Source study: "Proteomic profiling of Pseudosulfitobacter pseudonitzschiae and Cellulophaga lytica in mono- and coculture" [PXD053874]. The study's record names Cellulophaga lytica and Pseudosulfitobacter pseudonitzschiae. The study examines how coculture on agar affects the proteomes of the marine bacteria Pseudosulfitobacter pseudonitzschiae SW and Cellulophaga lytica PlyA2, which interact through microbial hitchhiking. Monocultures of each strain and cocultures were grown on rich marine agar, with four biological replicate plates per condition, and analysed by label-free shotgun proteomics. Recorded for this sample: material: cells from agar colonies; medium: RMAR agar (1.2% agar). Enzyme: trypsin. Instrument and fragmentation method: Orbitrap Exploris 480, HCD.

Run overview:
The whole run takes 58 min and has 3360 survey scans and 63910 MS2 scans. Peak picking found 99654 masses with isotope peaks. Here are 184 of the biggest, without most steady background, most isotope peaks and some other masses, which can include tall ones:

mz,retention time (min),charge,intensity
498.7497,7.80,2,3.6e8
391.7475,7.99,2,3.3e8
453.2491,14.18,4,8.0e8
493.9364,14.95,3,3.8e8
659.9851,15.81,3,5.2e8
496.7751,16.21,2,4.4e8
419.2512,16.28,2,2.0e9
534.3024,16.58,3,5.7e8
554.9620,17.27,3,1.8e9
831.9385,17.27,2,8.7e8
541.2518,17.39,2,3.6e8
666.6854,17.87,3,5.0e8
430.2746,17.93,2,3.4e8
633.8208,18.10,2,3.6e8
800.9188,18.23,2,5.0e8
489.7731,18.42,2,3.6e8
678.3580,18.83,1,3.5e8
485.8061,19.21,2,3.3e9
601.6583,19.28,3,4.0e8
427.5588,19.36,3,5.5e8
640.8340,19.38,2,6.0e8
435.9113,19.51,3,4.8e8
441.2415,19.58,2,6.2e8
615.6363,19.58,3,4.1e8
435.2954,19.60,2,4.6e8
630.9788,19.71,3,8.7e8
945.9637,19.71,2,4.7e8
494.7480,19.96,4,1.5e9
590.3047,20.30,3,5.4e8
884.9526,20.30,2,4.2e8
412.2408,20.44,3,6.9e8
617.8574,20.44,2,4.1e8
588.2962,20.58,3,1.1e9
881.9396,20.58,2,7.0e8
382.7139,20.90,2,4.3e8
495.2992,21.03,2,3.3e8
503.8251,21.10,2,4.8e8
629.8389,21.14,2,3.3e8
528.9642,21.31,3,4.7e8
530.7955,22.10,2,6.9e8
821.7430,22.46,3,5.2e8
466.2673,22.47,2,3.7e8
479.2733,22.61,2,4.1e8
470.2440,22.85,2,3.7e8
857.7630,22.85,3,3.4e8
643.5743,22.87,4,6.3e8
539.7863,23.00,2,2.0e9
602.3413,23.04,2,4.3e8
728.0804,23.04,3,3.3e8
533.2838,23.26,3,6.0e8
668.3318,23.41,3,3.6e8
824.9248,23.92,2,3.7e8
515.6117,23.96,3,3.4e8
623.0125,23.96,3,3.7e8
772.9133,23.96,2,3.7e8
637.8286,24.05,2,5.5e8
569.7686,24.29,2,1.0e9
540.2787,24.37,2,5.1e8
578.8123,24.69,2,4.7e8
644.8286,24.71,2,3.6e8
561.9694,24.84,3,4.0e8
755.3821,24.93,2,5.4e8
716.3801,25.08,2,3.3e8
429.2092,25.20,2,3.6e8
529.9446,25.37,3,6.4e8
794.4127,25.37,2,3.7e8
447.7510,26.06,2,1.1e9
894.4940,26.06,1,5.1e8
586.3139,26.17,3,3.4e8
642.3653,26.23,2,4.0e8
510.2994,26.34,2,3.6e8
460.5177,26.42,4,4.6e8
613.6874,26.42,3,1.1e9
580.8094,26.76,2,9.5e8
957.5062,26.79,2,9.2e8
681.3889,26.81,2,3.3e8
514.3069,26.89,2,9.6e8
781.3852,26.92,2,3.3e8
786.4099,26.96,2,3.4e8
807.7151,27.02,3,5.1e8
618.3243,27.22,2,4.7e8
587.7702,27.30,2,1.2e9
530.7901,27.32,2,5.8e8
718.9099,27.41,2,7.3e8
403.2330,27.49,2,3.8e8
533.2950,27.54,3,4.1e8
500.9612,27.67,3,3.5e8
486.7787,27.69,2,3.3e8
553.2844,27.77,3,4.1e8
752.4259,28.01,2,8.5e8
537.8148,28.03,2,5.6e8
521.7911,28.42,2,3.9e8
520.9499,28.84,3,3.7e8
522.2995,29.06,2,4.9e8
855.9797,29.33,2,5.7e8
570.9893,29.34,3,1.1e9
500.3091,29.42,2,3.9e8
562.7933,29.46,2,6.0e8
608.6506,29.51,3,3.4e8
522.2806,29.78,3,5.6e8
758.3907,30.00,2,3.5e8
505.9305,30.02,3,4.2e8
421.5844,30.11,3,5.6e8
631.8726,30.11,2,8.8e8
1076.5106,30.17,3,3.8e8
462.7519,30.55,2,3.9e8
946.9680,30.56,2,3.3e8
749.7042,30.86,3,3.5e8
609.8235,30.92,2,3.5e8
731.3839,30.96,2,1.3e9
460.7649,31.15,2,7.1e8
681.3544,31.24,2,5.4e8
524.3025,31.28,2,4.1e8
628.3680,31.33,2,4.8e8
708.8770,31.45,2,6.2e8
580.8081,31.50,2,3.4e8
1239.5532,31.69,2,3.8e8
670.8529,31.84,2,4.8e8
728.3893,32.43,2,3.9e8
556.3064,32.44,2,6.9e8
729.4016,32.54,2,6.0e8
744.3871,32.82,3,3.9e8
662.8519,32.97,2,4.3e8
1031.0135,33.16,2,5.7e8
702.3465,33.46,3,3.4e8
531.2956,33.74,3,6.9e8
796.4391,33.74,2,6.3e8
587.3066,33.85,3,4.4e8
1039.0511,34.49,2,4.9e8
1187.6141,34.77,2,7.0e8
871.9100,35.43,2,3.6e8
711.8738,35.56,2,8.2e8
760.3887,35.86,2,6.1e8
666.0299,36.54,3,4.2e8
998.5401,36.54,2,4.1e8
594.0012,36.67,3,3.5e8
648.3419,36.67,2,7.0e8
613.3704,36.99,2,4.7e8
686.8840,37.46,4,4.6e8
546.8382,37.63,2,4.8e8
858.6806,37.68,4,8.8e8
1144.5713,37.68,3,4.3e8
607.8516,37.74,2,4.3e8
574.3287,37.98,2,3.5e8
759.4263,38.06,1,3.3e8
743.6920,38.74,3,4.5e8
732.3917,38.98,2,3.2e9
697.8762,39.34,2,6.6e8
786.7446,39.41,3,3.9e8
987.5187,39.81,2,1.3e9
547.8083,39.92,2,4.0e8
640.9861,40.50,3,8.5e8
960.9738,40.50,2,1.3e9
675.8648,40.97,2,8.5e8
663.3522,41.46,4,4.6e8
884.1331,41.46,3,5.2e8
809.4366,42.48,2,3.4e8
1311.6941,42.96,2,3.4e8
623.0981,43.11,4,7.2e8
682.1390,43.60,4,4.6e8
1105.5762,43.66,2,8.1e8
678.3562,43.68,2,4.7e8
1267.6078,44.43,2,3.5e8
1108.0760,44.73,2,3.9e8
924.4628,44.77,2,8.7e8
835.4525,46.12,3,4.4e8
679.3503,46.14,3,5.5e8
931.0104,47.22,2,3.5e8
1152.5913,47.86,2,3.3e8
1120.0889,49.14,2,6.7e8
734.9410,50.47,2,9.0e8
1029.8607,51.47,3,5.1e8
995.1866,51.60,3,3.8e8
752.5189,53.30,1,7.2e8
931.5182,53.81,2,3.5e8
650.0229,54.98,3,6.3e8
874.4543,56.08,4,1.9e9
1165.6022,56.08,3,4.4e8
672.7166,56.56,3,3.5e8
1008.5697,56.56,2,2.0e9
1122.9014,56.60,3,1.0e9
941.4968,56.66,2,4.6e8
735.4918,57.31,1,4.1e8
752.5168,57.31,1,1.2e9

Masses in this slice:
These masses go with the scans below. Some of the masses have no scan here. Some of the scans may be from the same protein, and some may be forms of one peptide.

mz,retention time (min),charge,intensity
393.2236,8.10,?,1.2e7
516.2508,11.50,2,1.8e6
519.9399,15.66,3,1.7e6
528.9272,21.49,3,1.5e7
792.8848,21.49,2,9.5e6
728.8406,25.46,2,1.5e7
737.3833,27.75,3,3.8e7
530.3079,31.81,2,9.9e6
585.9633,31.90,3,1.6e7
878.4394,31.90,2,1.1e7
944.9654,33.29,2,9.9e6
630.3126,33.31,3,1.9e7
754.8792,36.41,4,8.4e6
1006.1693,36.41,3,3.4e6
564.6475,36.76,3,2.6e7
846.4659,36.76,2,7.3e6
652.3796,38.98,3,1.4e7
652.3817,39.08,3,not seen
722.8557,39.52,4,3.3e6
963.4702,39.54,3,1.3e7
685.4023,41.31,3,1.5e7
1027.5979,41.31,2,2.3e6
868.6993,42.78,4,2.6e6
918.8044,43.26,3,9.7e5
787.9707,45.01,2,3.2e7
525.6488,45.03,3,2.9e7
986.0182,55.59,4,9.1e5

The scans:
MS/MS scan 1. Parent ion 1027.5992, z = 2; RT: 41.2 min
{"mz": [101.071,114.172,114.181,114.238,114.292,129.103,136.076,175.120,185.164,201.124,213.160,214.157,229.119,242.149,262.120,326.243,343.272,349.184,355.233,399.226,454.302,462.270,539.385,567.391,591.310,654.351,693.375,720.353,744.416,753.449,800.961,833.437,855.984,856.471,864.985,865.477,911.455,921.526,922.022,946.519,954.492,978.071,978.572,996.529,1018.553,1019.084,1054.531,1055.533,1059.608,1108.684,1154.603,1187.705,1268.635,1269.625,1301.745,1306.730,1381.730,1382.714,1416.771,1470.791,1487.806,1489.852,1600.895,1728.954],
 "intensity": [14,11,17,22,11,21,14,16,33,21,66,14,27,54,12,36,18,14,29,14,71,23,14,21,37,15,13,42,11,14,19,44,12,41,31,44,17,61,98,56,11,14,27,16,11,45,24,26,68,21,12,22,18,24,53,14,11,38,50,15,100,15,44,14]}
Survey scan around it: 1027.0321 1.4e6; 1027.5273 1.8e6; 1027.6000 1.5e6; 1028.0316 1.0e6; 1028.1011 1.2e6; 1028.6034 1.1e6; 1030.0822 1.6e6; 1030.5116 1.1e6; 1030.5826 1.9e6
Assignment: VLLQIADNKLLLEELSSR
Confidence: 99%
Competing matches: none
Ions assigned: 101.071 -> Imm-Q, 175.120 -> y1, 185.164 -> a2, 201.124 -> internal-LS, 213.160 -> b2, 214.157 -> internal-LQ-CO, 242.149 -> internal-LQ, 326.243 -> b3, 349.184 -> y3, 355.233 -> internal-LLQ, 454.302 -> b4, 462.270 -> y4, 567.391 -> b5, 591.310 -> y5, 720.353 -> y6, 744.416 -> y13^2, 753.449 -> b7, 800.961 -> y14^2, 833.437 -> y7, 855.984 -> y15-H2O^2, 856.471 -> y15-NH3^2, 864.985 -> y15^2, 921.526 -> y16^2, 922.022 -> y16^2 M+1, 946.519 -> y8, 978.071 -> y17^2, 978.572 -> b9-NH3, 1019.084 -> precursor-NH3^2, 1059.608 -> y9, 1108.684 -> b10, 1187.705 -> y10, 1301.745 -> y11, 1416.771 -> y12, 1470.791 -> y13-NH3, 1487.806 -> y13, 1600.895 -> y14, 1728.954 -> y15

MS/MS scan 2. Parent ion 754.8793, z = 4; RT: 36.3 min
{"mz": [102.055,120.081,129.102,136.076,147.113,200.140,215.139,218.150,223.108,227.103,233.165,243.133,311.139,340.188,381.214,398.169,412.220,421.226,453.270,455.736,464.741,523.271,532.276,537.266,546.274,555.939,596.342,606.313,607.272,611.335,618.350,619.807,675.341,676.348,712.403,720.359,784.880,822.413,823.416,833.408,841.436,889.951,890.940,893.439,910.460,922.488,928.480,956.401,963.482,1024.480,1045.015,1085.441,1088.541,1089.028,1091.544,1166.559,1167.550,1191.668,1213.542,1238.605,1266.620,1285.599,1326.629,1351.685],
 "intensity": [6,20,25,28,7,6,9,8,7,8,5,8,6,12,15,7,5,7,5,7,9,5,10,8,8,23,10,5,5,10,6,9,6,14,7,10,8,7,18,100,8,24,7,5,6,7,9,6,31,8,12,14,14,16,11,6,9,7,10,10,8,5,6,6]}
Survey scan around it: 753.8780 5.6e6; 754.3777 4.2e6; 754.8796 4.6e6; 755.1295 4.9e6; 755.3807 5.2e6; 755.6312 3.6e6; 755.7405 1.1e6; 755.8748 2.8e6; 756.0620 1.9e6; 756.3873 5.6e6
Assignment: KAKPDATESYFLPELLKEDDDMVYAK
Confidence: 99%
Competing matches: none
Ions assigned: 102.055 -> Imm-E, 120.081 -> Imm-F, 129.102 -> y1-H2O, 136.076 -> Imm-Y, 147.113 -> y1, 200.140 -> b2, 215.139 -> internal-EL-CO, 218.150 -> y2, 227.103 -> internal-PE, 243.133 -> internal-EL, 311.139 -> internal-YF, 340.188 -> internal-LPE, 381.214 -> y3, 398.169 -> internal-SYF, 412.220 -> b8-H2O^2, 421.226 -> b8^2, 453.270 -> internal-LPEL, 455.736 -> b9-H2O^2, 464.741 -> b9^2, 537.266 -> b10-H2O^2, 546.274 -> b10^2, 555.939 -> y14^3, 607.272 -> y10^2, 619.807 -> b11^2, 676.348 -> b12^2, 712.403 -> b7, 720.359 -> y12^2, 784.880 -> y13^2, 833.408 -> y14^2, 841.436 -> b8, 889.951 -> y15^2, 910.460 -> b9-H2O, 928.480 -> b9, 956.401 -> y8, 963.482 -> y16^2, 1045.015 -> y17^2, 1085.441 -> y9, 1091.544 -> b10, 1213.542 -> y10, 1238.605 -> b11, 1326.629 -> y11, 1351.685 -> b12

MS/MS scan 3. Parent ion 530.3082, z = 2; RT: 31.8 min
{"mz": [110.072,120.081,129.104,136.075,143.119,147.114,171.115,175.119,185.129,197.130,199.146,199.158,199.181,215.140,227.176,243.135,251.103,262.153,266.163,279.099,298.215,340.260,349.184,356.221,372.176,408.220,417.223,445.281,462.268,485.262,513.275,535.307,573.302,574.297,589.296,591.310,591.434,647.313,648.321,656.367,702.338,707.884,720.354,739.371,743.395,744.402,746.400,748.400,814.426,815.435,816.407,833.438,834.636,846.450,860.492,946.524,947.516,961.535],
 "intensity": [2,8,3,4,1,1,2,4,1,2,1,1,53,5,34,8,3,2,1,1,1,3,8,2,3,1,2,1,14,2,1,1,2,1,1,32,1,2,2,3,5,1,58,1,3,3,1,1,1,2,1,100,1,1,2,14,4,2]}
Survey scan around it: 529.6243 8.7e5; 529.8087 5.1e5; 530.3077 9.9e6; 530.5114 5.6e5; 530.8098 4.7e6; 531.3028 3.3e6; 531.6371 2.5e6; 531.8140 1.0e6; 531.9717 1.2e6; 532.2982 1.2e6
Against scan 1, the neutral mass is about 994.58 Da lighter. Recurring here: scan 1's y1, y3, y4, y5, y6, y7 and y8.
Assignment: LLLEELSSR
Confidence: 99%
Competing matches: none
Ions assigned: 175.119 -> y1, 199.181 -> a2, 215.140 -> internal-LE-CO, 227.176 -> b2, 243.135 -> internal-LE, 262.153 -> y2, 340.260 -> b3, 349.184 -> y3, 356.221 -> internal-LLE, 372.176 -> internal-LEE, 408.220 -> y7-H2O^2, 417.223 -> y7^2, 462.268 -> y4, 485.262 -> internal-LLEE, 573.302 -> y5-H2O, 591.310 -> y5, 702.338 -> y6-H2O, 720.354 -> y6, 815.435 -> y7-H2O, 816.407 -> y7-NH3, 833.438 -> y7, 946.524 -> y8

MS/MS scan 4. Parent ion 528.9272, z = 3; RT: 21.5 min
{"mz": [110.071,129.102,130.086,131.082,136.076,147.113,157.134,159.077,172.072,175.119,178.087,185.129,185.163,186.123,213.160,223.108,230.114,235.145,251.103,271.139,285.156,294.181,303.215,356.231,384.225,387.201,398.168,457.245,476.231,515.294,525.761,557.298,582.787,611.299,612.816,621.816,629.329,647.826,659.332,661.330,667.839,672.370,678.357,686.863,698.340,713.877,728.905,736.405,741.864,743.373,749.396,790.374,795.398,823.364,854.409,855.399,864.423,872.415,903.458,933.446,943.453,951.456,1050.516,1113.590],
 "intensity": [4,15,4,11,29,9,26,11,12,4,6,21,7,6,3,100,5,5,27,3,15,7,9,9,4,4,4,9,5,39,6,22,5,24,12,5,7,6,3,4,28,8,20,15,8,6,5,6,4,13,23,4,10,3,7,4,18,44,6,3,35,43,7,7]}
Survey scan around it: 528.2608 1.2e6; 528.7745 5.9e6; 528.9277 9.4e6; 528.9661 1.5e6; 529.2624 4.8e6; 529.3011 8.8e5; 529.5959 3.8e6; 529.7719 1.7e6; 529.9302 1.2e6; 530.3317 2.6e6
Assignment: SYLGNVSDAYPDRK
Confidence: 99%
Competing matches: none
Ions assigned: 129.102 -> y1-H2O, 130.086 -> y1-NH3, 136.076 -> Imm-Y, 147.113 -> y1, 172.072 -> internal-GN, 223.108 -> a2, 251.103 -> b2, 271.139 -> internal-GNV, 285.156 -> internal-LGN, 303.215 -> y2, 384.225 -> internal-LGNV, 476.231 -> y8^2, 515.294 -> y4, 525.761 -> y9^2, 582.787 -> y10^2, 611.299 -> y11^2, 659.332 -> y12-NH3^2, 661.330 -> y5-NH3, 667.839 -> y12^2, 678.357 -> y5, 749.396 -> y6, 864.423 -> y7, 933.446 -> y8-H2O, 951.456 -> y8, 1050.516 -> y9
Probable co-eluting peptide: LAENTAYFK, charge 2, m/z 528.77; its peaks: 185.129 -> b2, 294.181 -> y2, 457.245 -> y3, 629.329 -> y5, 743.373 -> y6, 872.415 -> y7, 943.453 -> y8

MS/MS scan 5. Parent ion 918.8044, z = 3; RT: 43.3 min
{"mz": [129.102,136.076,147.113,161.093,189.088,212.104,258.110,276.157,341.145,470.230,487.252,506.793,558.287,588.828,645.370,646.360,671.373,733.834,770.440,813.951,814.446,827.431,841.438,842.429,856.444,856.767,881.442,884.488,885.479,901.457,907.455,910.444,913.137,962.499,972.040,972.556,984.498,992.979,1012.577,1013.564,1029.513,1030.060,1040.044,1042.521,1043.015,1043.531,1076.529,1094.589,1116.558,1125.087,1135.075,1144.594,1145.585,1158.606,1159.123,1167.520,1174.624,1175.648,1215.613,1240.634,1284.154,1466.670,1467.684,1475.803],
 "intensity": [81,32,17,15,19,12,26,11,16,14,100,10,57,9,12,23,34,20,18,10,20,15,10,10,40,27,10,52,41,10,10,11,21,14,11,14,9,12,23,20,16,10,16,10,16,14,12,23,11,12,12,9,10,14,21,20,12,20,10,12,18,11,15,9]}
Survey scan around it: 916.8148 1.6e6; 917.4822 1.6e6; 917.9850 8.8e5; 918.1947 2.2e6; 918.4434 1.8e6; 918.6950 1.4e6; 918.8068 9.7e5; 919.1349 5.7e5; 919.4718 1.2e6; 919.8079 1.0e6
Assignment: TSSYEEDKNLLADLYKNVIAPNEK
Confidence: 99%
Competing matches: none
Ions assigned: 129.102 -> y1-H2O, 136.076 -> Imm-Y, 147.113 -> y1, 161.093 -> a2, 189.088 -> b2, 212.104 -> internal-PN, 258.110 -> b3-H2O, 276.157 -> y2, 341.145 -> internal-PNE, 470.230 -> y4-NH3, 487.252 -> y4, 506.793 -> y9^2, 558.287 -> y5, 671.373 -> y6, 733.834 -> b13^2, 770.440 -> y7, 884.488 -> y8, 913.137 -> precursor-NH3^3, 972.040 -> y17^2, 992.979 -> b17^2, 1012.577 -> y9, 1042.521 -> b18^2, 1043.015 -> b18^2 M+1, 1158.606 -> y20^2, 1167.520 -> b10, 1175.648 -> y10, 1466.670 -> b13, 1467.684 -> b13 M+1

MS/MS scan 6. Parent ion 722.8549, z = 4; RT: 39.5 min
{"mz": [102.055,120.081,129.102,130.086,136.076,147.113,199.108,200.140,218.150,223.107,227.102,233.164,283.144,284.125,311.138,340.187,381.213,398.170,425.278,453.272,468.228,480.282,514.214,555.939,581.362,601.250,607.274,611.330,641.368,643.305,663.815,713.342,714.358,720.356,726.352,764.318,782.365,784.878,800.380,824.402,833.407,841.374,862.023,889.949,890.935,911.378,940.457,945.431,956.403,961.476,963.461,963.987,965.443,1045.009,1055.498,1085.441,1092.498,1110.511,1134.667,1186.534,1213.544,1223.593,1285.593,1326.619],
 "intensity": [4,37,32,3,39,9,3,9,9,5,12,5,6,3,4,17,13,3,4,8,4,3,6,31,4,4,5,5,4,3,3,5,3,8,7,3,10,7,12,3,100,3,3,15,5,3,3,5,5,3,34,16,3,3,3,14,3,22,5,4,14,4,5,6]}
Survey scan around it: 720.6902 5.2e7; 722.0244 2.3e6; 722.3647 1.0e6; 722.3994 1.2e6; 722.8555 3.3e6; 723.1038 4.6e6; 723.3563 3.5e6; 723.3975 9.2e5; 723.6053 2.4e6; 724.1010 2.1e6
Relative to scan 2, this peptide measures about 128.10 Da lighter. The peaks in common include scan 2's y10^2, y11, y12^2, y13^2, y14^2, y14^3, y15^2 and y17^2. Moved by the same mass: scan 2's b8 to 713.342 (b7 here), b9 to 800.380 (b8 here), b11 to 1110.511 (b10 here), b12 to 1223.593 (b11 here).
Assignment: AKPDATESYFLPELLKEDDDMVYAK
Confidence: 99%
Competing matches: none
Ions assigned: 102.055 -> Imm-E, 120.081 -> Imm-F, 129.102 -> y1-H2O, 130.086 -> y1-NH3, 136.076 -> Imm-Y, 147.113 -> y1, 199.108 -> internal-PE-CO, 200.140 -> b2, 218.150 -> y2, 227.102 -> internal-PE, 283.144 -> internal-YF-CO, 284.125 -> internal-PDA, 311.138 -> internal-YF, 340.187 -> internal-LPE, 381.213 -> y3, 398.170 -> internal-SYF, 453.272 -> internal-LPEL, 480.282 -> y4, 514.214 -> internal-PDATE, 555.939 -> y14^3, 581.362 -> internal-PELLK, 601.250 -> internal-PDATES, 607.274 -> y10^2, 663.815 -> y11^2, 713.342 -> b7, 720.356 -> y12^2, 726.352 -> y6, 782.365 -> b8-H2O, 784.878 -> y13^2, 800.380 -> b8, 824.402 -> y14-H2O^2, 833.407 -> y14^2, 841.374 -> y7, 889.949 -> y15^2, 945.431 -> b9-H2O, 956.403 -> y8, 1045.009 -> y17^2, 1085.441 -> y9, 1092.498 -> b10-H2O, 1110.511 -> b10, 1213.544 -> y10, 1223.593 -> b11, 1326.619 -> y11

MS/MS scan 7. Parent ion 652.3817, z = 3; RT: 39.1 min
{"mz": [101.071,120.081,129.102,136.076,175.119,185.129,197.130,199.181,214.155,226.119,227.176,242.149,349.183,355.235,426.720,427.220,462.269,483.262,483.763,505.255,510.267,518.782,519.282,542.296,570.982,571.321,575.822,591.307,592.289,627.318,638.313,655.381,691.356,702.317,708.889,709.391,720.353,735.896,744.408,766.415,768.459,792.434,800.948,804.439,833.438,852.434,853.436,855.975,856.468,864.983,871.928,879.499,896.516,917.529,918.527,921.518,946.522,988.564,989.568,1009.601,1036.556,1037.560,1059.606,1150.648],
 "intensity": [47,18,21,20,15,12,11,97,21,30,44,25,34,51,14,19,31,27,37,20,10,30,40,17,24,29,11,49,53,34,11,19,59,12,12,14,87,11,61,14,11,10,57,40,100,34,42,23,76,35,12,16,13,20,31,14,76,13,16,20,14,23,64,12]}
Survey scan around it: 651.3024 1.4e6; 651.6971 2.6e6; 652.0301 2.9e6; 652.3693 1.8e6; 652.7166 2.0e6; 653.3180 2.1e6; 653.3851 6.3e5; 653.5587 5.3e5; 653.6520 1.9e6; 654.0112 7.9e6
Against scan 1, the neutral mass is about 99.06 Da lighter. The peaks in common include that scan's y6, y7, y8, y9, y13^2, y14^2, y15^2 and y16^2. Shifted by that mass: that scan's b3 to 227.176 (b2 here), b4 to 355.235 (b3 here), b10 to 1009.601 (b9 here).
Assignment: LLQIADNKLLLEELSSR
Confidence: 99%
Competing matches: none
Ions assigned: 101.071 -> Imm-Q, 175.119 -> y1, 185.129 -> internal-IA, 199.181 -> a2, 214.155 -> internal-LQ-CO, 227.176 -> b2, 242.149 -> internal-LQ, 349.183 -> y3, 355.235 -> b3, 462.269 -> y4, 591.307 -> y5, 708.889 -> y12^2, 709.391 -> y12^2 M+1, 720.353 -> y6, 735.896 -> y13-NH3^2, 744.408 -> y13^2, 792.434 -> y14-NH3^2, 800.948 -> y14^2, 833.438 -> y7, 855.975 -> y15-H2O^2, 856.468 -> y15-NH3^2, 864.983 -> y15^2, 879.499 -> b8-NH3, 896.516 -> b8, 921.518 -> y16^2, 946.522 -> y8, 1009.601 -> b9, 1059.606 -> y9

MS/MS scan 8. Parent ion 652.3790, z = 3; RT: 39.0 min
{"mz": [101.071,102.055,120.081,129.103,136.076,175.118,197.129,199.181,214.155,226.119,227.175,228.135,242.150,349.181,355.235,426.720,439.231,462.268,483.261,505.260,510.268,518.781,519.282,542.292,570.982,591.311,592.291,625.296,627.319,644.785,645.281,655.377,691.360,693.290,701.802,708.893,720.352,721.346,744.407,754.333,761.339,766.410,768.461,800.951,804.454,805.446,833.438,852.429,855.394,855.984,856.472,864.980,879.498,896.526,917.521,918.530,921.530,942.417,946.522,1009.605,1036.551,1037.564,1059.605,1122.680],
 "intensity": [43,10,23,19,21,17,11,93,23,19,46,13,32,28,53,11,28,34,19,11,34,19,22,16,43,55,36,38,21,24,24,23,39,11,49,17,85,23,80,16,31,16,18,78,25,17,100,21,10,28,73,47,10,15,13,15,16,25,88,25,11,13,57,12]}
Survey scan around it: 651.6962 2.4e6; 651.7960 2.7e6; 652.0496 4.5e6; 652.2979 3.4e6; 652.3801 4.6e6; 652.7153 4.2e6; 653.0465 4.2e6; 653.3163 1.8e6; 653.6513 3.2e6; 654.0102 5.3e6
Same precursor as scan 7 and at about the same time. Recurring here: that scan's y7, y8, y9, y12^2, y13^2, y14^2, y15^2 and y16^2.
Assignment: LLQIADNKLLLEELSSR
Confidence: 99%
Competing matches: none
Ions assigned: 101.071 -> Imm-Q, 102.055 -> Imm-E, 175.118 -> y1, 199.181 -> a2, 214.155 -> internal-LQ-CO, 227.175 -> b2, 242.150 -> internal-LQ, 349.181 -> y3, 355.235 -> b3, 462.268 -> y4, 591.311 -> y5, 708.893 -> y12^2, 720.352 -> y6, 744.407 -> y13^2, 800.951 -> y14^2, 833.438 -> y7, 856.472 -> y15-NH3^2, 864.980 -> y15^2, 879.498 -> b8-NH3, 896.526 -> b8, 921.530 -> y16^2, 946.522 -> y8, 1009.605 -> b9, 1059.605 -> y9, 1122.680 -> b10

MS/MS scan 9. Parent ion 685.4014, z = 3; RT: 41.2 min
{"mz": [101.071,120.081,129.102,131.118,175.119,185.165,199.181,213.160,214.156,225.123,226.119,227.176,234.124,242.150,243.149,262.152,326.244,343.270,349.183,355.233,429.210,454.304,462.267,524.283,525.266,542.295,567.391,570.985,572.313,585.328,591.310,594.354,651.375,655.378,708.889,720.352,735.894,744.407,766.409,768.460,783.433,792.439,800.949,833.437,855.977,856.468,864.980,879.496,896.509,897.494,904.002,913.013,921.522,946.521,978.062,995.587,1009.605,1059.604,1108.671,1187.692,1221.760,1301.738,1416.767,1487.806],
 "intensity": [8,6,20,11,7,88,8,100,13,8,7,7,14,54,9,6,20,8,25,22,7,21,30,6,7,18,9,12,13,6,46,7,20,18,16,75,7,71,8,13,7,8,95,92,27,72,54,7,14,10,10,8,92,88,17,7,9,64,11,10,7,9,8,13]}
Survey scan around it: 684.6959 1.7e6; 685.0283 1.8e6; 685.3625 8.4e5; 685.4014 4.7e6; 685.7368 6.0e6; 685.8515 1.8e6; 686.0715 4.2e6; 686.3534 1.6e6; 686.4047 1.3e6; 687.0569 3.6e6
Same neutral mass as scan 1, in a different charge state and at about the same time. The peaks in common include that scan's y11, y12, y13, y13^2, y14^2, y15^2, y16^2 and y17^2.
Assignment: VLLQIADNKLLLEELSSR
Confidence: 99%
Competing matches: none
Ions assigned: 101.071 -> Imm-Q, 175.119 -> y1, 185.165 -> a2, 199.181 -> internal-LL-CO, 213.160 -> b2, 214.156 -> internal-LQ-CO, 227.176 -> internal-LL, 242.150 -> internal-LQ, 262.152 -> y2, 326.244 -> b3, 349.183 -> y3, 355.233 -> internal-LLQ, 429.210 -> internal-ADNK, 454.304 -> b4, 462.267 -> y4, 567.391 -> b5, 591.310 -> y5, 594.354 -> y10^2, 651.375 -> y11^2, 708.889 -> y12^2, 720.352 -> y6, 735.894 -> y13-NH3^2, 744.407 -> y13^2, 792.439 -> y14-NH3^2, 800.949 -> y14^2, 833.437 -> y7, 855.977 -> y15-H2O^2, 856.468 -> y15-NH3^2, 864.980 -> y15^2, 913.013 -> y16-NH3^2, 921.522 -> y16^2, 946.521 -> y8, 978.062 -> y17^2, 995.587 -> b9, 1059.604 -> y9, 1108.671 -> b10, 1187.692 -> y10, 1221.760 -> b11, 1301.738 -> y11, 1416.767 -> y12, 1487.806 -> y13

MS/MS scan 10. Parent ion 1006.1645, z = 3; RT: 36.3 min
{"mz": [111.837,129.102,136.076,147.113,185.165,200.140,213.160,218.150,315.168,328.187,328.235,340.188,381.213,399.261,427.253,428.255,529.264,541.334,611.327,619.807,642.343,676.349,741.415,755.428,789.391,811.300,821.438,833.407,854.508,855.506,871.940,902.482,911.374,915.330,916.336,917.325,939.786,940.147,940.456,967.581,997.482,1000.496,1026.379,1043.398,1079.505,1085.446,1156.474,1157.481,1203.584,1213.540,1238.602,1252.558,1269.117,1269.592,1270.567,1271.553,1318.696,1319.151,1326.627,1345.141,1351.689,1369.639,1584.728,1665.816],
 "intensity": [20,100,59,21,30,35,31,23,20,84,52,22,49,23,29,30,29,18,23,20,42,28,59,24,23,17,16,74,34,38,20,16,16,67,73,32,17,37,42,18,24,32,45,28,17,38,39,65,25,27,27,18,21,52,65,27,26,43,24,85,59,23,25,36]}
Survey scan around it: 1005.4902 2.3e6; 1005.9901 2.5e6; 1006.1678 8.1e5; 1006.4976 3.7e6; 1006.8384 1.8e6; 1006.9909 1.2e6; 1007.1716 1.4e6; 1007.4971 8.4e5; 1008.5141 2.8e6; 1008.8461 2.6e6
The same neutral mass as scan 2, in a different charge state and at about the same time. Recurring here: scan 2's b12^2, y1, y2, y3, y9, y10, y11 and y14^2.
Assignment: KAKPDATESYFLPELLKEDDDMVYAK
Confidence: 90%
Competing matches: none
Ions assigned: 129.102 -> y1-H2O, 136.076 -> Imm-Y, 147.113 -> y1, 200.140 -> b2, 218.150 -> y2, 328.235 -> b3, 340.188 -> internal-LPE, 381.213 -> y3, 611.327 -> y5, 619.807 -> b11^2, 676.349 -> b12^2, 789.391 -> b14^2, 833.407 -> y14^2, 902.482 -> b16^2, 939.786 -> y24^3, 1000.496 -> precursor-NH3^3, 1085.446 -> y9, 1203.584 -> b21^2, 1213.540 -> y10, 1238.602 -> b11, 1269.117 -> b22^2, 1326.627 -> y11, 1345.141 -> y23^2, 1351.689 -> b12, 1665.816 -> y14

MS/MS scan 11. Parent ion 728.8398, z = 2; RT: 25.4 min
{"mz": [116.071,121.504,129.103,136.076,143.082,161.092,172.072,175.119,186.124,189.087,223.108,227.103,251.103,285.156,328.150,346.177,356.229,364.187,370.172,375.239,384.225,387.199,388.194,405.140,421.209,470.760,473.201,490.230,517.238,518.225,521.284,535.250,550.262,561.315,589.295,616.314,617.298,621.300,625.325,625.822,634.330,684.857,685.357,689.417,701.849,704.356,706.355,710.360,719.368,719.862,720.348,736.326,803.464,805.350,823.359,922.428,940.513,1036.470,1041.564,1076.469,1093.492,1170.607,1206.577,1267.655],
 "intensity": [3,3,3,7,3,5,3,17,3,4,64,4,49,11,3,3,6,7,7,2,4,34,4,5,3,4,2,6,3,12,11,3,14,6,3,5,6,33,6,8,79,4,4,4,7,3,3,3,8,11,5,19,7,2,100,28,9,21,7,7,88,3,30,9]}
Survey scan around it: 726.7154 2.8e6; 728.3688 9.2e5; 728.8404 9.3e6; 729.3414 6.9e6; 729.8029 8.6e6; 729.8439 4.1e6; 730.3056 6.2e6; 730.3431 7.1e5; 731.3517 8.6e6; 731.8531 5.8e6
Relative to scan 4, the neutral mass is about 128.09 Da lighter. The peaks in common include scan 4's b2. Shifted by that mass: scan 4's y2 to 175.119 (y1 here), y4 to 387.199 (y3 here), y5 to 550.262 (y4 here), y6 to 621.300 (y5 here), y7 to 736.326 (y6 here).
Assignment: SYLGNVSDAYPDR
Confidence: 99%
Competing matches: none
Ions assigned: 136.076 -> Imm-Y, 172.072 -> internal-GN, 175.119 -> y1, 223.108 -> a2, 251.103 -> b2, 285.156 -> internal-LGN, 346.177 -> b3-H2O, 364.187 -> b3, 370.172 -> y3-NH3, 384.225 -> internal-LGNV, 387.199 -> y3, 421.209 -> b4, 517.238 -> b5-H2O, 518.225 -> b5-NH3, 535.250 -> b5, 550.262 -> y4, 616.314 -> b6-H2O, 617.298 -> b6-NH3, 621.300 -> y5, 736.326 -> y6, 805.350 -> y7-H2O, 823.359 -> y7, 922.428 -> y8, 1036.470 -> y9, 1076.469 -> y10-NH3, 1093.492 -> y10, 1206.577 -> y11

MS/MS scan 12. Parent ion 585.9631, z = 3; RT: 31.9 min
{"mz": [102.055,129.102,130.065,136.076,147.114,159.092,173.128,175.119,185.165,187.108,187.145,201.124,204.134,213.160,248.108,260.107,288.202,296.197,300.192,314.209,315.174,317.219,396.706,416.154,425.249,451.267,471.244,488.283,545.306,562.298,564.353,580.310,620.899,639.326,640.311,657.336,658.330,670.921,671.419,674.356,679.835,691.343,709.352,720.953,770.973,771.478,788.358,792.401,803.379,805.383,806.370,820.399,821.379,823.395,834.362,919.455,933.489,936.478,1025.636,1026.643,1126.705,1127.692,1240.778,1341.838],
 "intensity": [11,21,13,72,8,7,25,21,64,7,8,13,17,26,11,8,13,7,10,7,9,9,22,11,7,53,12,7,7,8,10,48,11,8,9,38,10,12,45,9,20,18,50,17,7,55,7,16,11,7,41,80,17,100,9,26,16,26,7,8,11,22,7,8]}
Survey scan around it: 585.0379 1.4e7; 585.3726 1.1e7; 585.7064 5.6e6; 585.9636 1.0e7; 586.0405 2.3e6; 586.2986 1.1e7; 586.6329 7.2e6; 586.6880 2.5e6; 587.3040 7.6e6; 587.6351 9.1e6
Assignment: KLNDWYLNEEYIR
Confidence: 99%
Competing matches: none
Ions assigned: 102.055 -> Imm-E, 136.076 -> Imm-Y, 159.092 -> Imm-W, 175.119 -> y1, 288.202 -> y2, 416.154 -> internal-NDW, 451.267 -> y3, 562.298 -> y4-H2O, 580.310 -> y4, 639.326 -> b5-H2O, 640.311 -> b5-NH3, 657.336 -> b5, 691.343 -> y5-H2O, 709.352 -> y5, 792.401 -> a6, 803.379 -> b6-NH3, 805.383 -> y6-H2O, 806.370 -> y6-NH3, 820.399 -> b6, 823.395 -> y6, 919.455 -> y7-NH3, 933.489 -> b7, 936.478 -> y7

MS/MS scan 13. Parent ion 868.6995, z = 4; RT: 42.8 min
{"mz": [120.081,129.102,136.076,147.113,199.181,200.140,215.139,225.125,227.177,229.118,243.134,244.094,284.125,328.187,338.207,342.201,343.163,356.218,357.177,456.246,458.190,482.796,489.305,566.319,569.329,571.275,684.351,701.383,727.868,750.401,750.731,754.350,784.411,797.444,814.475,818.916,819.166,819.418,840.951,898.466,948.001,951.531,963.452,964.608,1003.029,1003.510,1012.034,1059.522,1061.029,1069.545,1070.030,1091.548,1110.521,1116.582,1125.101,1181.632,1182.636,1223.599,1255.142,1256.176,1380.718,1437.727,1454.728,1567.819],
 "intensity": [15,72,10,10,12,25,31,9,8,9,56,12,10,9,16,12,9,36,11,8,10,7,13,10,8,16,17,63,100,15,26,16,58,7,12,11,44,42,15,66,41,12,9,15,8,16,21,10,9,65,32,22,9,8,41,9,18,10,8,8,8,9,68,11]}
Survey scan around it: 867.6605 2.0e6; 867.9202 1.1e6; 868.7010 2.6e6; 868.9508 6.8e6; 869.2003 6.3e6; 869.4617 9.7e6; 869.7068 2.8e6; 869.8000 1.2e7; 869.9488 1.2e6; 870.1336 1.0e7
Compared with scan 6, this peptide measures about 583.38 Da heavier. The peaks in common include scan 6's b2, b10, b11 and y1. Moved by the same mass, divided by the ion's charge: that scan's y12^2 to 1012.034 (y17^2 here), y14^2 to 1125.101 (y19^2 here), y14^3 to 750.401 (y19^3 here), y15^2 to 1181.632 (y20^2 here).
Assignment: AKPDATESYFLPELLKEDDDMVYAKQLLTK
Confidence: 90%
Competing matches: none
Ions assigned: 120.081 -> Imm-F, 129.102 -> y1-H2O, 136.076 -> Imm-Y, 147.113 -> y1, 200.140 -> b2, 357.177 -> b7^2, 482.796 -> y8^2, 750.401 -> y19^3, 750.731 -> y19^3 M+1, 818.916 -> y28^4, 963.452 -> b9, 1003.029 -> y17-H2O^2, 1012.034 -> y17^2, 1091.548 -> y28^3, 1110.521 -> b10, 1116.582 -> y19-NH3^2, 1125.101 -> y19^2, 1181.632 -> y20^2, 1223.599 -> b11
Probable co-eluting peptide: ELLLDQVDILPENYHIPDGTLAK, charge 3, m/z 869.46; its peaks: 243.134 -> b2, 356.218 -> b3, 489.305 -> y5, 701.383 -> y7, 951.531 -> y9, 1454.728 -> y13, 1567.819 -> y14

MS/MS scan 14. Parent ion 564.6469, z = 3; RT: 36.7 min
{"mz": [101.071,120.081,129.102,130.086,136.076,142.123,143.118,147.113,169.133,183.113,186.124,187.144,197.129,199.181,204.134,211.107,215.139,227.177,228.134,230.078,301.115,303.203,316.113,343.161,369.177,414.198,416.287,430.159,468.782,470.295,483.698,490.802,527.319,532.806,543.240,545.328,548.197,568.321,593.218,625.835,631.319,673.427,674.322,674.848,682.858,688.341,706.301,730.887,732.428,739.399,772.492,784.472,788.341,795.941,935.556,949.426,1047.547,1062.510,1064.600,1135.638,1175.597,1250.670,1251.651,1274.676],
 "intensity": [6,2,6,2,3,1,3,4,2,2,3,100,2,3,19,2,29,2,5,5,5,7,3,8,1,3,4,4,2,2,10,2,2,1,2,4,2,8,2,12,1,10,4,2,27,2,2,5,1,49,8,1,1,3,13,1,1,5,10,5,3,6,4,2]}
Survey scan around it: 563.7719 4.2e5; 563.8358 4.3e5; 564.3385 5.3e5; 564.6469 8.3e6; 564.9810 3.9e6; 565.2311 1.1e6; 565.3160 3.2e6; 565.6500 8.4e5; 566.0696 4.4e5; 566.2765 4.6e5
Assignment: TLLNDAEYVKEIVGK
Confidence: 99%
Competing matches: none
Ions assigned: 129.102 -> y1-H2O, 130.086 -> y1-NH3, 136.076 -> Imm-Y, 147.113 -> y1, 186.124 -> y2-H2O, 187.144 -> a2, 197.129 -> b2-H2O, 199.181 -> internal-LL-CO, 204.134 -> y2, 215.139 -> b2, 227.177 -> internal-LL, 228.134 -> internal-LN, 230.078 -> internal-ND, 301.115 -> internal-NDA, 303.203 -> y3, 316.113 -> internal-DAE, 343.161 -> internal-LND, 414.198 -> internal-LNDA, 416.287 -> y4, 430.159 -> internal-NDAE, 470.295 -> internal-VKEI, 527.319 -> y5-H2O, 532.806 -> y9^2, 545.328 -> y5, 568.321 -> y10^2, 625.835 -> y11^2, 673.427 -> y6, 682.858 -> y12^2, 730.887 -> y13-NH3^2, 739.399 -> y13^2, 772.492 -> y7, 795.941 -> y14^2, 935.556 -> y8, 1064.600 -> y9, 1135.638 -> y10, 1250.670 -> y11

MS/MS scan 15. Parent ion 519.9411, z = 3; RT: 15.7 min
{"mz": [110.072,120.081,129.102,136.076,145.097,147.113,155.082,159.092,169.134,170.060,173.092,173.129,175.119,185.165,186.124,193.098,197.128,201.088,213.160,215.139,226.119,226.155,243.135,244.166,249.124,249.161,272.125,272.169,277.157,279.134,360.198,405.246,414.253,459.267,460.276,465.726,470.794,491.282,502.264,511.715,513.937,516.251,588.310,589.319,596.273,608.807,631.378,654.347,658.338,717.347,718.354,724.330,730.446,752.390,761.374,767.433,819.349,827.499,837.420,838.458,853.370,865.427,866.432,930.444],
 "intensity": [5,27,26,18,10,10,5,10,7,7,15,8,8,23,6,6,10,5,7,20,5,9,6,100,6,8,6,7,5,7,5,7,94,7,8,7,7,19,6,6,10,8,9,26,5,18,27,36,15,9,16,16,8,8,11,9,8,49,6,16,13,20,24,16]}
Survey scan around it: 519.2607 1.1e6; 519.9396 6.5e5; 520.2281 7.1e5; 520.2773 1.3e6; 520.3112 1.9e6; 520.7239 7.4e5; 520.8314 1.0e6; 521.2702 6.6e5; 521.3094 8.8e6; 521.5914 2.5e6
Assignment: EIVGKTPNWDKDR
Confidence: 90%
Competing matches: none
Ions assigned: 159.092 -> Imm-W, 175.119 -> y1, 215.139 -> a2, 243.135 -> b2, 465.726 -> y7^2, 513.937 -> precursor-H2O^3, 516.251 -> y8^2, 608.807 -> y10^2, 658.338 -> y11^2, 930.444 -> y7

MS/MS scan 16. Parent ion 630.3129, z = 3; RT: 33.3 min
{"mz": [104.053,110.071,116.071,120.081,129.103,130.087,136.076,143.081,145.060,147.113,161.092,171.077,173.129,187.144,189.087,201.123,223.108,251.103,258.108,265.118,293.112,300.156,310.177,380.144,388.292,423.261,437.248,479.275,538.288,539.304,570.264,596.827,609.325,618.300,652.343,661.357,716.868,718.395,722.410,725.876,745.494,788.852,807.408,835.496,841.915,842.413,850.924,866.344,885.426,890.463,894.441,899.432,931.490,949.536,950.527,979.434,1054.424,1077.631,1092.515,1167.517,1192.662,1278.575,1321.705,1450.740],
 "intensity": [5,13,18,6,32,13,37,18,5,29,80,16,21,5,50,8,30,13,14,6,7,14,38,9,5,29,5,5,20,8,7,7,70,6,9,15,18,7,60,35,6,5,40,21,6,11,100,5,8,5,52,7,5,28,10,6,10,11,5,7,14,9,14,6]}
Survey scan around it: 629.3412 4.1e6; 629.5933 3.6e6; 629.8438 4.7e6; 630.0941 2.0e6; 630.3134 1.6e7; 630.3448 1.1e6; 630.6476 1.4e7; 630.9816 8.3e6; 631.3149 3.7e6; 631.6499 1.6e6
Against scan 5, the neutral mass is about 865.47 Da lighter. The peaks in common include that scan's b2, b10 and y1. Moved by the same mass, divided by the ion's charge: that scan's y10 to 310.177 (y2 here), y20^2 to 725.876 (y12^2 here).
Assignment: TSSYEEDKNLLADLYK
Confidence: 99%
Competing matches: none
Ions assigned: 129.103 -> y1-H2O, 130.087 -> y1-NH3, 136.076 -> Imm-Y, 147.113 -> y1, 161.092 -> a2, 171.077 -> b2-H2O, 189.087 -> b2, 223.108 -> internal-SY-CO, 251.103 -> internal-SY, 258.108 -> b3-H2O, 265.118 -> internal-YE-CO, 293.112 -> internal-YE, 300.156 -> internal-LAD, 310.177 -> y2, 380.144 -> internal-SYE, 423.261 -> y3, 538.288 -> y4, 609.325 -> y5, 652.343 -> y11-H2O^2, 661.357 -> y11^2, 716.868 -> y12-H2O^2, 722.410 -> y6, 725.876 -> y12^2, 807.408 -> y13^2, 835.496 -> y7, 841.915 -> y14-H2O^2, 842.413 -> y14-NH3^2, 850.924 -> y14^2, 894.441 -> y15^2, 949.536 -> y8, 1077.631 -> y9, 1167.517 -> b10, 1192.662 -> y10, 1321.705 -> y11, 1450.740 -> y12

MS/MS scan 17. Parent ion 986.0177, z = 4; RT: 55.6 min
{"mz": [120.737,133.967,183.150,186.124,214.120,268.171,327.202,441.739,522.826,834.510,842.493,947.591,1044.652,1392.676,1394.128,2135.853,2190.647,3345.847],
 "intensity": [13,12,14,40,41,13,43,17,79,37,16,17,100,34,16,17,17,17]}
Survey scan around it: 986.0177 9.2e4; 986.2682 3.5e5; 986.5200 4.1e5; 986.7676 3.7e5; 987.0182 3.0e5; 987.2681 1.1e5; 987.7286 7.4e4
Assignment: NVIAPNEKIYDYFEDDKLTWVDDIPIINTFVLK
Confidence: 60%
Competing matches: none
Ions assigned: 186.124 -> a2, 214.120 -> b2, 327.202 -> b3, 522.826 -> y9^2, 834.510 -> y7, 947.591 -> y8, 1044.652 -> y9, 1392.676 -> b23^2

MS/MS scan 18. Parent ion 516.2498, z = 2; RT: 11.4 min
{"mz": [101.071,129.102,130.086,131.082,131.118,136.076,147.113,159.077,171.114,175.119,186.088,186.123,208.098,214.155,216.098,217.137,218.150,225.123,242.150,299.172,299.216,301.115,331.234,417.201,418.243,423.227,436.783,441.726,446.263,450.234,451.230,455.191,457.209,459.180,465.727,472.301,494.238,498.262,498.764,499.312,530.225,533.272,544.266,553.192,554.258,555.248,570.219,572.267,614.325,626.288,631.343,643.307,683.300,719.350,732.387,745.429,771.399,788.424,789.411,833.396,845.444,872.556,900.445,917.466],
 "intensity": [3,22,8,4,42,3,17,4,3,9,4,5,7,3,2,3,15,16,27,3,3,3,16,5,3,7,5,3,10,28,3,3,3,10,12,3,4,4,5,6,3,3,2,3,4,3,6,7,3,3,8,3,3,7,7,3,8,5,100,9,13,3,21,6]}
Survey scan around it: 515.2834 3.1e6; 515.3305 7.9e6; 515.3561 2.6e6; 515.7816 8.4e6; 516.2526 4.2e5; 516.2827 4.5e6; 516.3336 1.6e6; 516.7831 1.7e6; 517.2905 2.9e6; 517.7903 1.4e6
Assignment: TPNWDKDR
Confidence: 90%
Competing matches: none
Ions assigned: 171.114 -> a2, 175.119 -> y1, 417.201 -> y6^2, 418.243 -> y3, 457.209 -> y7-NH3^2, 465.727 -> y7^2, 533.272 -> y4, 719.350 -> y5, 833.396 -> y6
Probable co-eluting peptide: LQGTNADIAK, charge 2, m/z 515.78; its peaks: 147.113 -> y1, 218.150 -> y2, 242.150 -> b2, 299.172 -> b3, 331.234 -> y3, 446.263 -> y4, 631.343 -> y6, 732.387 -> y7, 789.411 -> y8, 917.466 -> y9

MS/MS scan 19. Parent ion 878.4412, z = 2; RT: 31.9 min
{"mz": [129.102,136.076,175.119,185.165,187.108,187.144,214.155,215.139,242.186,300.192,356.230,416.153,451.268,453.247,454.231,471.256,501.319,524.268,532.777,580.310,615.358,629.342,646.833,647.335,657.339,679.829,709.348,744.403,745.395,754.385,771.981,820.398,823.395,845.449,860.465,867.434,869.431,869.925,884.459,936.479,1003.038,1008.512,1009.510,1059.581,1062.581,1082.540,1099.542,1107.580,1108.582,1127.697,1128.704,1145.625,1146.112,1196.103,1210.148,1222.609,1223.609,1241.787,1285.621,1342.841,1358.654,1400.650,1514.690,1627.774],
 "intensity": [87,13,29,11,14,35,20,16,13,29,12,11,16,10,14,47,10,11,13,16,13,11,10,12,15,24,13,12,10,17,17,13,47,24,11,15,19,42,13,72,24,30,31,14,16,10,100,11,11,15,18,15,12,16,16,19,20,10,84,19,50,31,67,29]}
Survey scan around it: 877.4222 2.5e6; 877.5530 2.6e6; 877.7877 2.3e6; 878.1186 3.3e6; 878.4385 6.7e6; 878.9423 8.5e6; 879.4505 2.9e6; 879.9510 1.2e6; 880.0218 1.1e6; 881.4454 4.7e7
Same neutral mass as scan 12, in a different charge state and at about the same time. The peaks in common include that scan's b5, b6, y1, y3, y4, y5, y6 and y7.
Assignment: KLNDWYLNEEYIR
Confidence: 99%
Competing matches: none
Ions assigned: 136.076 -> Imm-Y, 175.119 -> y1, 242.186 -> b2, 356.230 -> b3, 451.268 -> y3, 453.247 -> b4-H2O, 454.231 -> b4-NH3, 471.256 -> b4, 524.268 -> b8^2, 580.310 -> y4, 629.342 -> a5, 657.339 -> b5, 709.348 -> y5, 820.398 -> b6, 823.395 -> y6, 869.431 -> precursor-H2O^2, 869.925 -> precursor-NH3^2, 936.479 -> y7, 1099.542 -> y8, 1285.621 -> y9, 1400.650 -> y10, 1514.690 -> y11, 1627.774 -> y12
Probable co-eluting peptide: QILDSRGNPTVEVDVYTENGVLGR, charge 3, m/z 877.79; its peaks: 615.358 -> y6, 744.403 -> y7, 845.449 -> y8, 884.459 -> b8, 1008.512 -> y9, 1107.580 -> y10, 1222.609 -> y11

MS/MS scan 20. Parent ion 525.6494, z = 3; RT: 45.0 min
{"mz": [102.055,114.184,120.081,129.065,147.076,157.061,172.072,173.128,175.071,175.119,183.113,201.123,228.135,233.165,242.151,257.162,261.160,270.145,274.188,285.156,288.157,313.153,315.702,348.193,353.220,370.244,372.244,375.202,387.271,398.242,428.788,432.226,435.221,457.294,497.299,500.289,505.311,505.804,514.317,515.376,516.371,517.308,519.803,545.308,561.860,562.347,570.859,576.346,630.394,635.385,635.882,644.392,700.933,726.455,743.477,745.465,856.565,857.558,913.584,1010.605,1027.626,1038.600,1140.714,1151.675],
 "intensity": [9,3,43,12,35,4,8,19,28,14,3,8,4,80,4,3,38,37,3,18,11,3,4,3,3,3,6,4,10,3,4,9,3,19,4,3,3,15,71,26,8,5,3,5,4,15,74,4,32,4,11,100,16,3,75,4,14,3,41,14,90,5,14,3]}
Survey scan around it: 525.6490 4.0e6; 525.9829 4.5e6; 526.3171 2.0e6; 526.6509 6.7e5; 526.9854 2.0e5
Assignment: SSIFINGILDKLVR
Confidence: 99%
Competing matches: none
Ions assigned: 120.081 -> Imm-F, 147.076 -> a2, 157.061 -> b2-H2O, 172.072 -> internal-NG, 173.128 -> internal-SI-CO, 175.071 -> b2, 175.119 -> y1, 183.113 -> internal-SI-H2O, 201.123 -> internal-SI, 228.135 -> internal-IN, 233.165 -> internal-IF-CO, 257.162 -> y2-NH3, 261.160 -> internal-IF, 270.145 -> b3-H2O, 274.188 -> y2, 285.156 -> internal-ING, 288.157 -> b3, 315.702 -> y5^2, 348.193 -> internal-SIF, 370.244 -> y3-NH3, 372.244 -> y6^2, 375.202 -> internal-FIN, 387.271 -> y3, 398.242 -> internal-INGI, 428.788 -> y7^2, 432.226 -> internal-FING, 435.221 -> b4, 457.294 -> y8^2, 505.311 -> y9-H2O^2, 505.804 -> y9-NH3^2, 514.317 -> y9^2, 515.376 -> y4, 561.860 -> y10-H2O^2, 562.347 -> y10-NH3^2, 570.859 -> y10^2, 630.394 -> y5, 635.385 -> y11-H2O^2, 635.882 -> y11-NH3^2, 644.392 -> y11^2, 700.933 -> y12^2, 726.455 -> y6-NH3, 743.477 -> y6, 856.565 -> y7, 913.584 -> y8, 1010.605 -> y9-NH3, 1027.626 -> y9, 1140.714 -> y10

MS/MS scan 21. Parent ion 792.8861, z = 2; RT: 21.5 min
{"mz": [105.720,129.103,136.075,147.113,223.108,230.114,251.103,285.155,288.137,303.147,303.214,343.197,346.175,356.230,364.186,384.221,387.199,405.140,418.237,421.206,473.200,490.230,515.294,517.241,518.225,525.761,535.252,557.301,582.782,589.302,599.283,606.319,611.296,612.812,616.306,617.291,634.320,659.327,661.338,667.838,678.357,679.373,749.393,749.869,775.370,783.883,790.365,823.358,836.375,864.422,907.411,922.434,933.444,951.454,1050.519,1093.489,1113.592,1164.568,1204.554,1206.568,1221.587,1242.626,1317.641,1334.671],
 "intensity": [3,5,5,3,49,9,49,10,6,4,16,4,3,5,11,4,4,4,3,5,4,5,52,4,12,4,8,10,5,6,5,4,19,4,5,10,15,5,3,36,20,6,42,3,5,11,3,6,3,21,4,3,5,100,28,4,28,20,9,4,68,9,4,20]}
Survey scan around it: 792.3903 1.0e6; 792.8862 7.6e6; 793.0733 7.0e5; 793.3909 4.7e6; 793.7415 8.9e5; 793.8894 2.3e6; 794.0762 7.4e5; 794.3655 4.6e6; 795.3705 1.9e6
Same neutral mass as scan 4, at another charge and at about the same time. The peaks in common include scan 4's y6, y7, y8, y9, y9^2, y10^2, y11^2 and y12^2.
Assignment: SYLGNVSDAYPDRK
Confidence: 99%
Competing matches: none
Ions assigned: 129.103 -> y1-H2O, 136.075 -> Imm-Y, 147.113 -> y1, 223.108 -> a2, 251.103 -> b2, 285.155 -> internal-LGN, 303.214 -> y2, 346.175 -> b3-H2O, 364.186 -> b3, 418.237 -> y3, 421.206 -> b4, 515.294 -> y4, 517.241 -> b5-H2O, 518.225 -> b5-NH3, 525.761 -> y9^2, 535.252 -> b5, 582.782 -> y10^2, 611.296 -> y11^2, 616.306 -> b6-H2O, 617.291 -> b6-NH3, 634.320 -> b6, 659.327 -> y12-NH3^2, 667.838 -> y12^2, 678.357 -> y5, 749.393 -> y6, 783.883 -> precursor-H2O^2, 836.375 -> b8, 864.422 -> y7, 907.411 -> b9, 933.444 -> y8-H2O, 951.454 -> y8, 1050.519 -> y9, 1164.568 -> y10, 1204.554 -> y11-NH3, 1221.587 -> y11, 1317.641 -> y12-NH3, 1334.671 -> y12
Probable co-eluting peptide: SAAIEPILEKNEDR, charge 2, m/z 792.92; its peaks: 230.114 -> b3, 343.197 -> b4, 790.365 -> y6, 1113.592 -> y9, 1242.626 -> y10

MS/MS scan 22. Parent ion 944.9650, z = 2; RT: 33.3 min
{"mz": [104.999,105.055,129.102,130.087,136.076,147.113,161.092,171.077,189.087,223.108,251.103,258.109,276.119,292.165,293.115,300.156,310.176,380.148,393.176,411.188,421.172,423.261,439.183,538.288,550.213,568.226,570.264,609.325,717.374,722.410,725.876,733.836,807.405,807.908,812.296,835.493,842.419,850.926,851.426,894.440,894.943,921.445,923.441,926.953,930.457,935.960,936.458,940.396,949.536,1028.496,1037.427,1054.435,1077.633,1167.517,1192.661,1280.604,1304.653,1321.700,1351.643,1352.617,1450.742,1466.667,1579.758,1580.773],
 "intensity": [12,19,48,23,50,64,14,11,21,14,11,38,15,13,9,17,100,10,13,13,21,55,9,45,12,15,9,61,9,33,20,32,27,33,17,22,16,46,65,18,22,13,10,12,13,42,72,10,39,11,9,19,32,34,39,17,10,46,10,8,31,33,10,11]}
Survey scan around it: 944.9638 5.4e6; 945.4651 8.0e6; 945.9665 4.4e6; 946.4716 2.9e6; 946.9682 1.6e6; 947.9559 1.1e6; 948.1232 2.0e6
The same neutral mass as scan 16, at another charge and at about the same time. The peaks in common include that scan's y9, y10, y11, y12, y12^2, y13^2, y14^2 and y15^2.
Assignment: TSSYEEDKNLLADLYK
Confidence: 99%
Competing matches: none
Ions assigned: 129.102 -> y1-H2O, 130.087 -> y1-NH3, 136.076 -> Imm-Y, 147.113 -> y1, 161.092 -> a2, 171.077 -> b2-H2O, 189.087 -> b2, 223.108 -> internal-SY-CO, 251.103 -> internal-SY, 258.109 -> b3-H2O, 276.119 -> b3, 292.165 -> y2-H2O, 293.115 -> internal-YE, 300.156 -> internal-LAD, 310.176 -> y2, 380.148 -> internal-SYE, 411.188 -> a4, 421.172 -> b4-H2O, 423.261 -> y3, 439.183 -> b4, 538.288 -> y4, 550.213 -> b5-H2O, 568.226 -> b5, 609.325 -> y5, 722.410 -> y6, 725.876 -> y12^2, 733.836 -> b13^2, 807.405 -> y13^2, 807.908 -> y13^2 M+1, 812.296 -> b7, 835.493 -> y7, 850.926 -> y14^2, 851.426 -> y14^2 M+1, 894.440 -> y15^2, 894.943 -> y15^2 M+1, 935.960 -> precursor-H2O^2, 936.458 -> precursor-NH3^2, 940.396 -> b8, 949.536 -> y8, 1054.435 -> b9, 1077.633 -> y9, 1167.517 -> b10, 1192.661 -> y10, 1280.604 -> b11, 1321.700 -> y11, 1351.643 -> b12, 1450.742 -> y12, 1466.667 -> b13, 1579.758 -> b14, 1580.773 -> b14 M+1

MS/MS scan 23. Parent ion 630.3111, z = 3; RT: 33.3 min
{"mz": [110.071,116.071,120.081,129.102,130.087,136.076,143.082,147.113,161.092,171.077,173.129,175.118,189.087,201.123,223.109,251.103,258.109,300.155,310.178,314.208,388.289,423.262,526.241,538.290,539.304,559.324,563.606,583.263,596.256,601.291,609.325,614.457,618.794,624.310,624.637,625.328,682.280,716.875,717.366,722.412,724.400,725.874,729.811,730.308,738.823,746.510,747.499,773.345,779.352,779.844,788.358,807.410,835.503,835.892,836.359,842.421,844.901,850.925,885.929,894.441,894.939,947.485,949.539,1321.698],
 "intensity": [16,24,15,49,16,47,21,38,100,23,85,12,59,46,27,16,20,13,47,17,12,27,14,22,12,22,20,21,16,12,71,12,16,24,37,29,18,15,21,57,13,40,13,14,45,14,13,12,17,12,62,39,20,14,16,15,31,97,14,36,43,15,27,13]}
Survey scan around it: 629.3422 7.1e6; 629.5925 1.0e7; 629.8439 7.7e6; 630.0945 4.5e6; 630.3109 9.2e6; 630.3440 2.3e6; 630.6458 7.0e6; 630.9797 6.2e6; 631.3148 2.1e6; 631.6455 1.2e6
The same neutral mass as scan 22, at another charge and at about the same time. The peaks in common include scan 22's y6, y7, y8, y11, y12^2, y13^2, y14^2 and y15^2.
Assignment: TSSYEEDKNLLADLYK
Confidence: 99%
Competing matches: none
Ions assigned: 129.102 -> y1-H2O, 130.087 -> y1-NH3, 136.076 -> Imm-Y, 147.113 -> y1, 161.092 -> a2, 171.077 -> b2-H2O, 189.087 -> b2, 223.109 -> internal-SY-CO, 251.103 -> internal-SY, 258.109 -> b3-H2O, 300.155 -> internal-LAD, 310.178 -> y2, 423.262 -> y3, 538.290 -> y4, 609.325 -> y5, 624.310 -> precursor-H2O^3, 624.637 -> precursor-NH3^3, 716.875 -> y12-H2O^2, 717.366 -> y12-NH3^2, 722.412 -> y6, 725.874 -> y12^2, 807.410 -> y13^2, 835.503 -> y7, 842.421 -> y14-NH3^2, 850.925 -> y14^2, 885.929 -> y15-NH3^2, 894.441 -> y15^2, 894.939 -> y15^2 M+1, 949.539 -> y8, 1321.698 -> y11

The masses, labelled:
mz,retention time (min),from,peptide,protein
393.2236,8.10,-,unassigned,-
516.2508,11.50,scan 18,TPNWDKDR,NusB antitermination factor (F0RG04)
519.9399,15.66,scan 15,EIVGKTPNWDKDR,NusB antitermination factor (F0RG04)
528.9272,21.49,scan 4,SYLGNVSDAYPDRK,NusB antitermination factor (F0RG04)
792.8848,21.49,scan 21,SYLGNVSDAYPDRK,NusB antitermination factor (F0RG04)
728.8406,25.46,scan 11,SYLGNVSDAYPDR,NusB antitermination factor (F0RG04)
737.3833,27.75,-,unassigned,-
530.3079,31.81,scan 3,LLLEELSSR,NusB antitermination factor (F0RG04)
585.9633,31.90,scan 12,KLNDWYLNEEYIR,NusB antitermination factor (F0RG04)
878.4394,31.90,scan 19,KLNDWYLNEEYIR,NusB antitermination factor (F0RG04)
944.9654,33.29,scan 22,TSSYEEDKNLLADLYK,NusB antitermination factor (F0RG04)
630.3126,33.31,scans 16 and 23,TSSYEEDKNLLADLYK,NusB antitermination factor (F0RG04)
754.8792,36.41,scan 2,KAKPDATESYFLPELLKEDDDMVYAK,NusB antitermination factor (F0RG04)
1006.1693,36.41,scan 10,KAKPDATESYFLPELLKEDDDMVYAK,NusB antitermination factor (F0RG04)
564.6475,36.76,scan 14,TLLNDAEYVKEIVGK,NusB antitermination factor (F0RG04)
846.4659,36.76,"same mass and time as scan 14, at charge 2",TLLNDAEYVKEIVGK,NusB antitermination factor (F0RG04)
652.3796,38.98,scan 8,LLQIADNKLLLEELSSR,NusB antitermination factor (F0RG04)
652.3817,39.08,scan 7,LLQIADNKLLLEELSSR,NusB antitermination factor (F0RG04)
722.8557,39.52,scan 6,AKPDATESYFLPELLKEDDDMVYAK,NusB antitermination factor (F0RG04)
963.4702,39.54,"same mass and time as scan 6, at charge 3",AKPDATESYFLPELLKEDDDMVYAK,NusB antitermination factor (F0RG04)
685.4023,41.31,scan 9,VLLQIADNKLLLEELSSR,NusB antitermination factor (F0RG04)
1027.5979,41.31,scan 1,VLLQIADNKLLLEELSSR,NusB antitermination factor (F0RG04)
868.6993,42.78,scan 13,AKPDATESYFLPELLKEDDDMVYAKQLLTK,NusB antitermination factor (F0RG04)
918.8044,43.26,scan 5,TSSYEEDKNLLADLYKNVIAPNEK,NusB antitermination factor (F0RG04)
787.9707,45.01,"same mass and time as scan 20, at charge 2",SSIFINGILDKLVR,NusB antitermination factor (F0RG04)
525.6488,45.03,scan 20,SSIFINGILDKLVR,NusB antitermination factor (F0RG04)
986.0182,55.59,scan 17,NVIAPNEKIYDYFEDDKLTWVDDIPIINTFVLK (uncertain),"NusB antitermination factor (F0RG04), if the peptide is right"

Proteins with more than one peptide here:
- Scans 1, 2, 3, 4, 5, 6, 7, 8, 9, 10, 11, 12, 13, 14, 15, 16, 18, 19, 20, 21, 22 and 23: 15 peptides of NusB antitermination factor (Celly_0129, F0RG04). These scans cover residues 68-81, 88-118, 138-161, 190-243 and 286-299 of its 315 residues. Scan 17 may belong here too.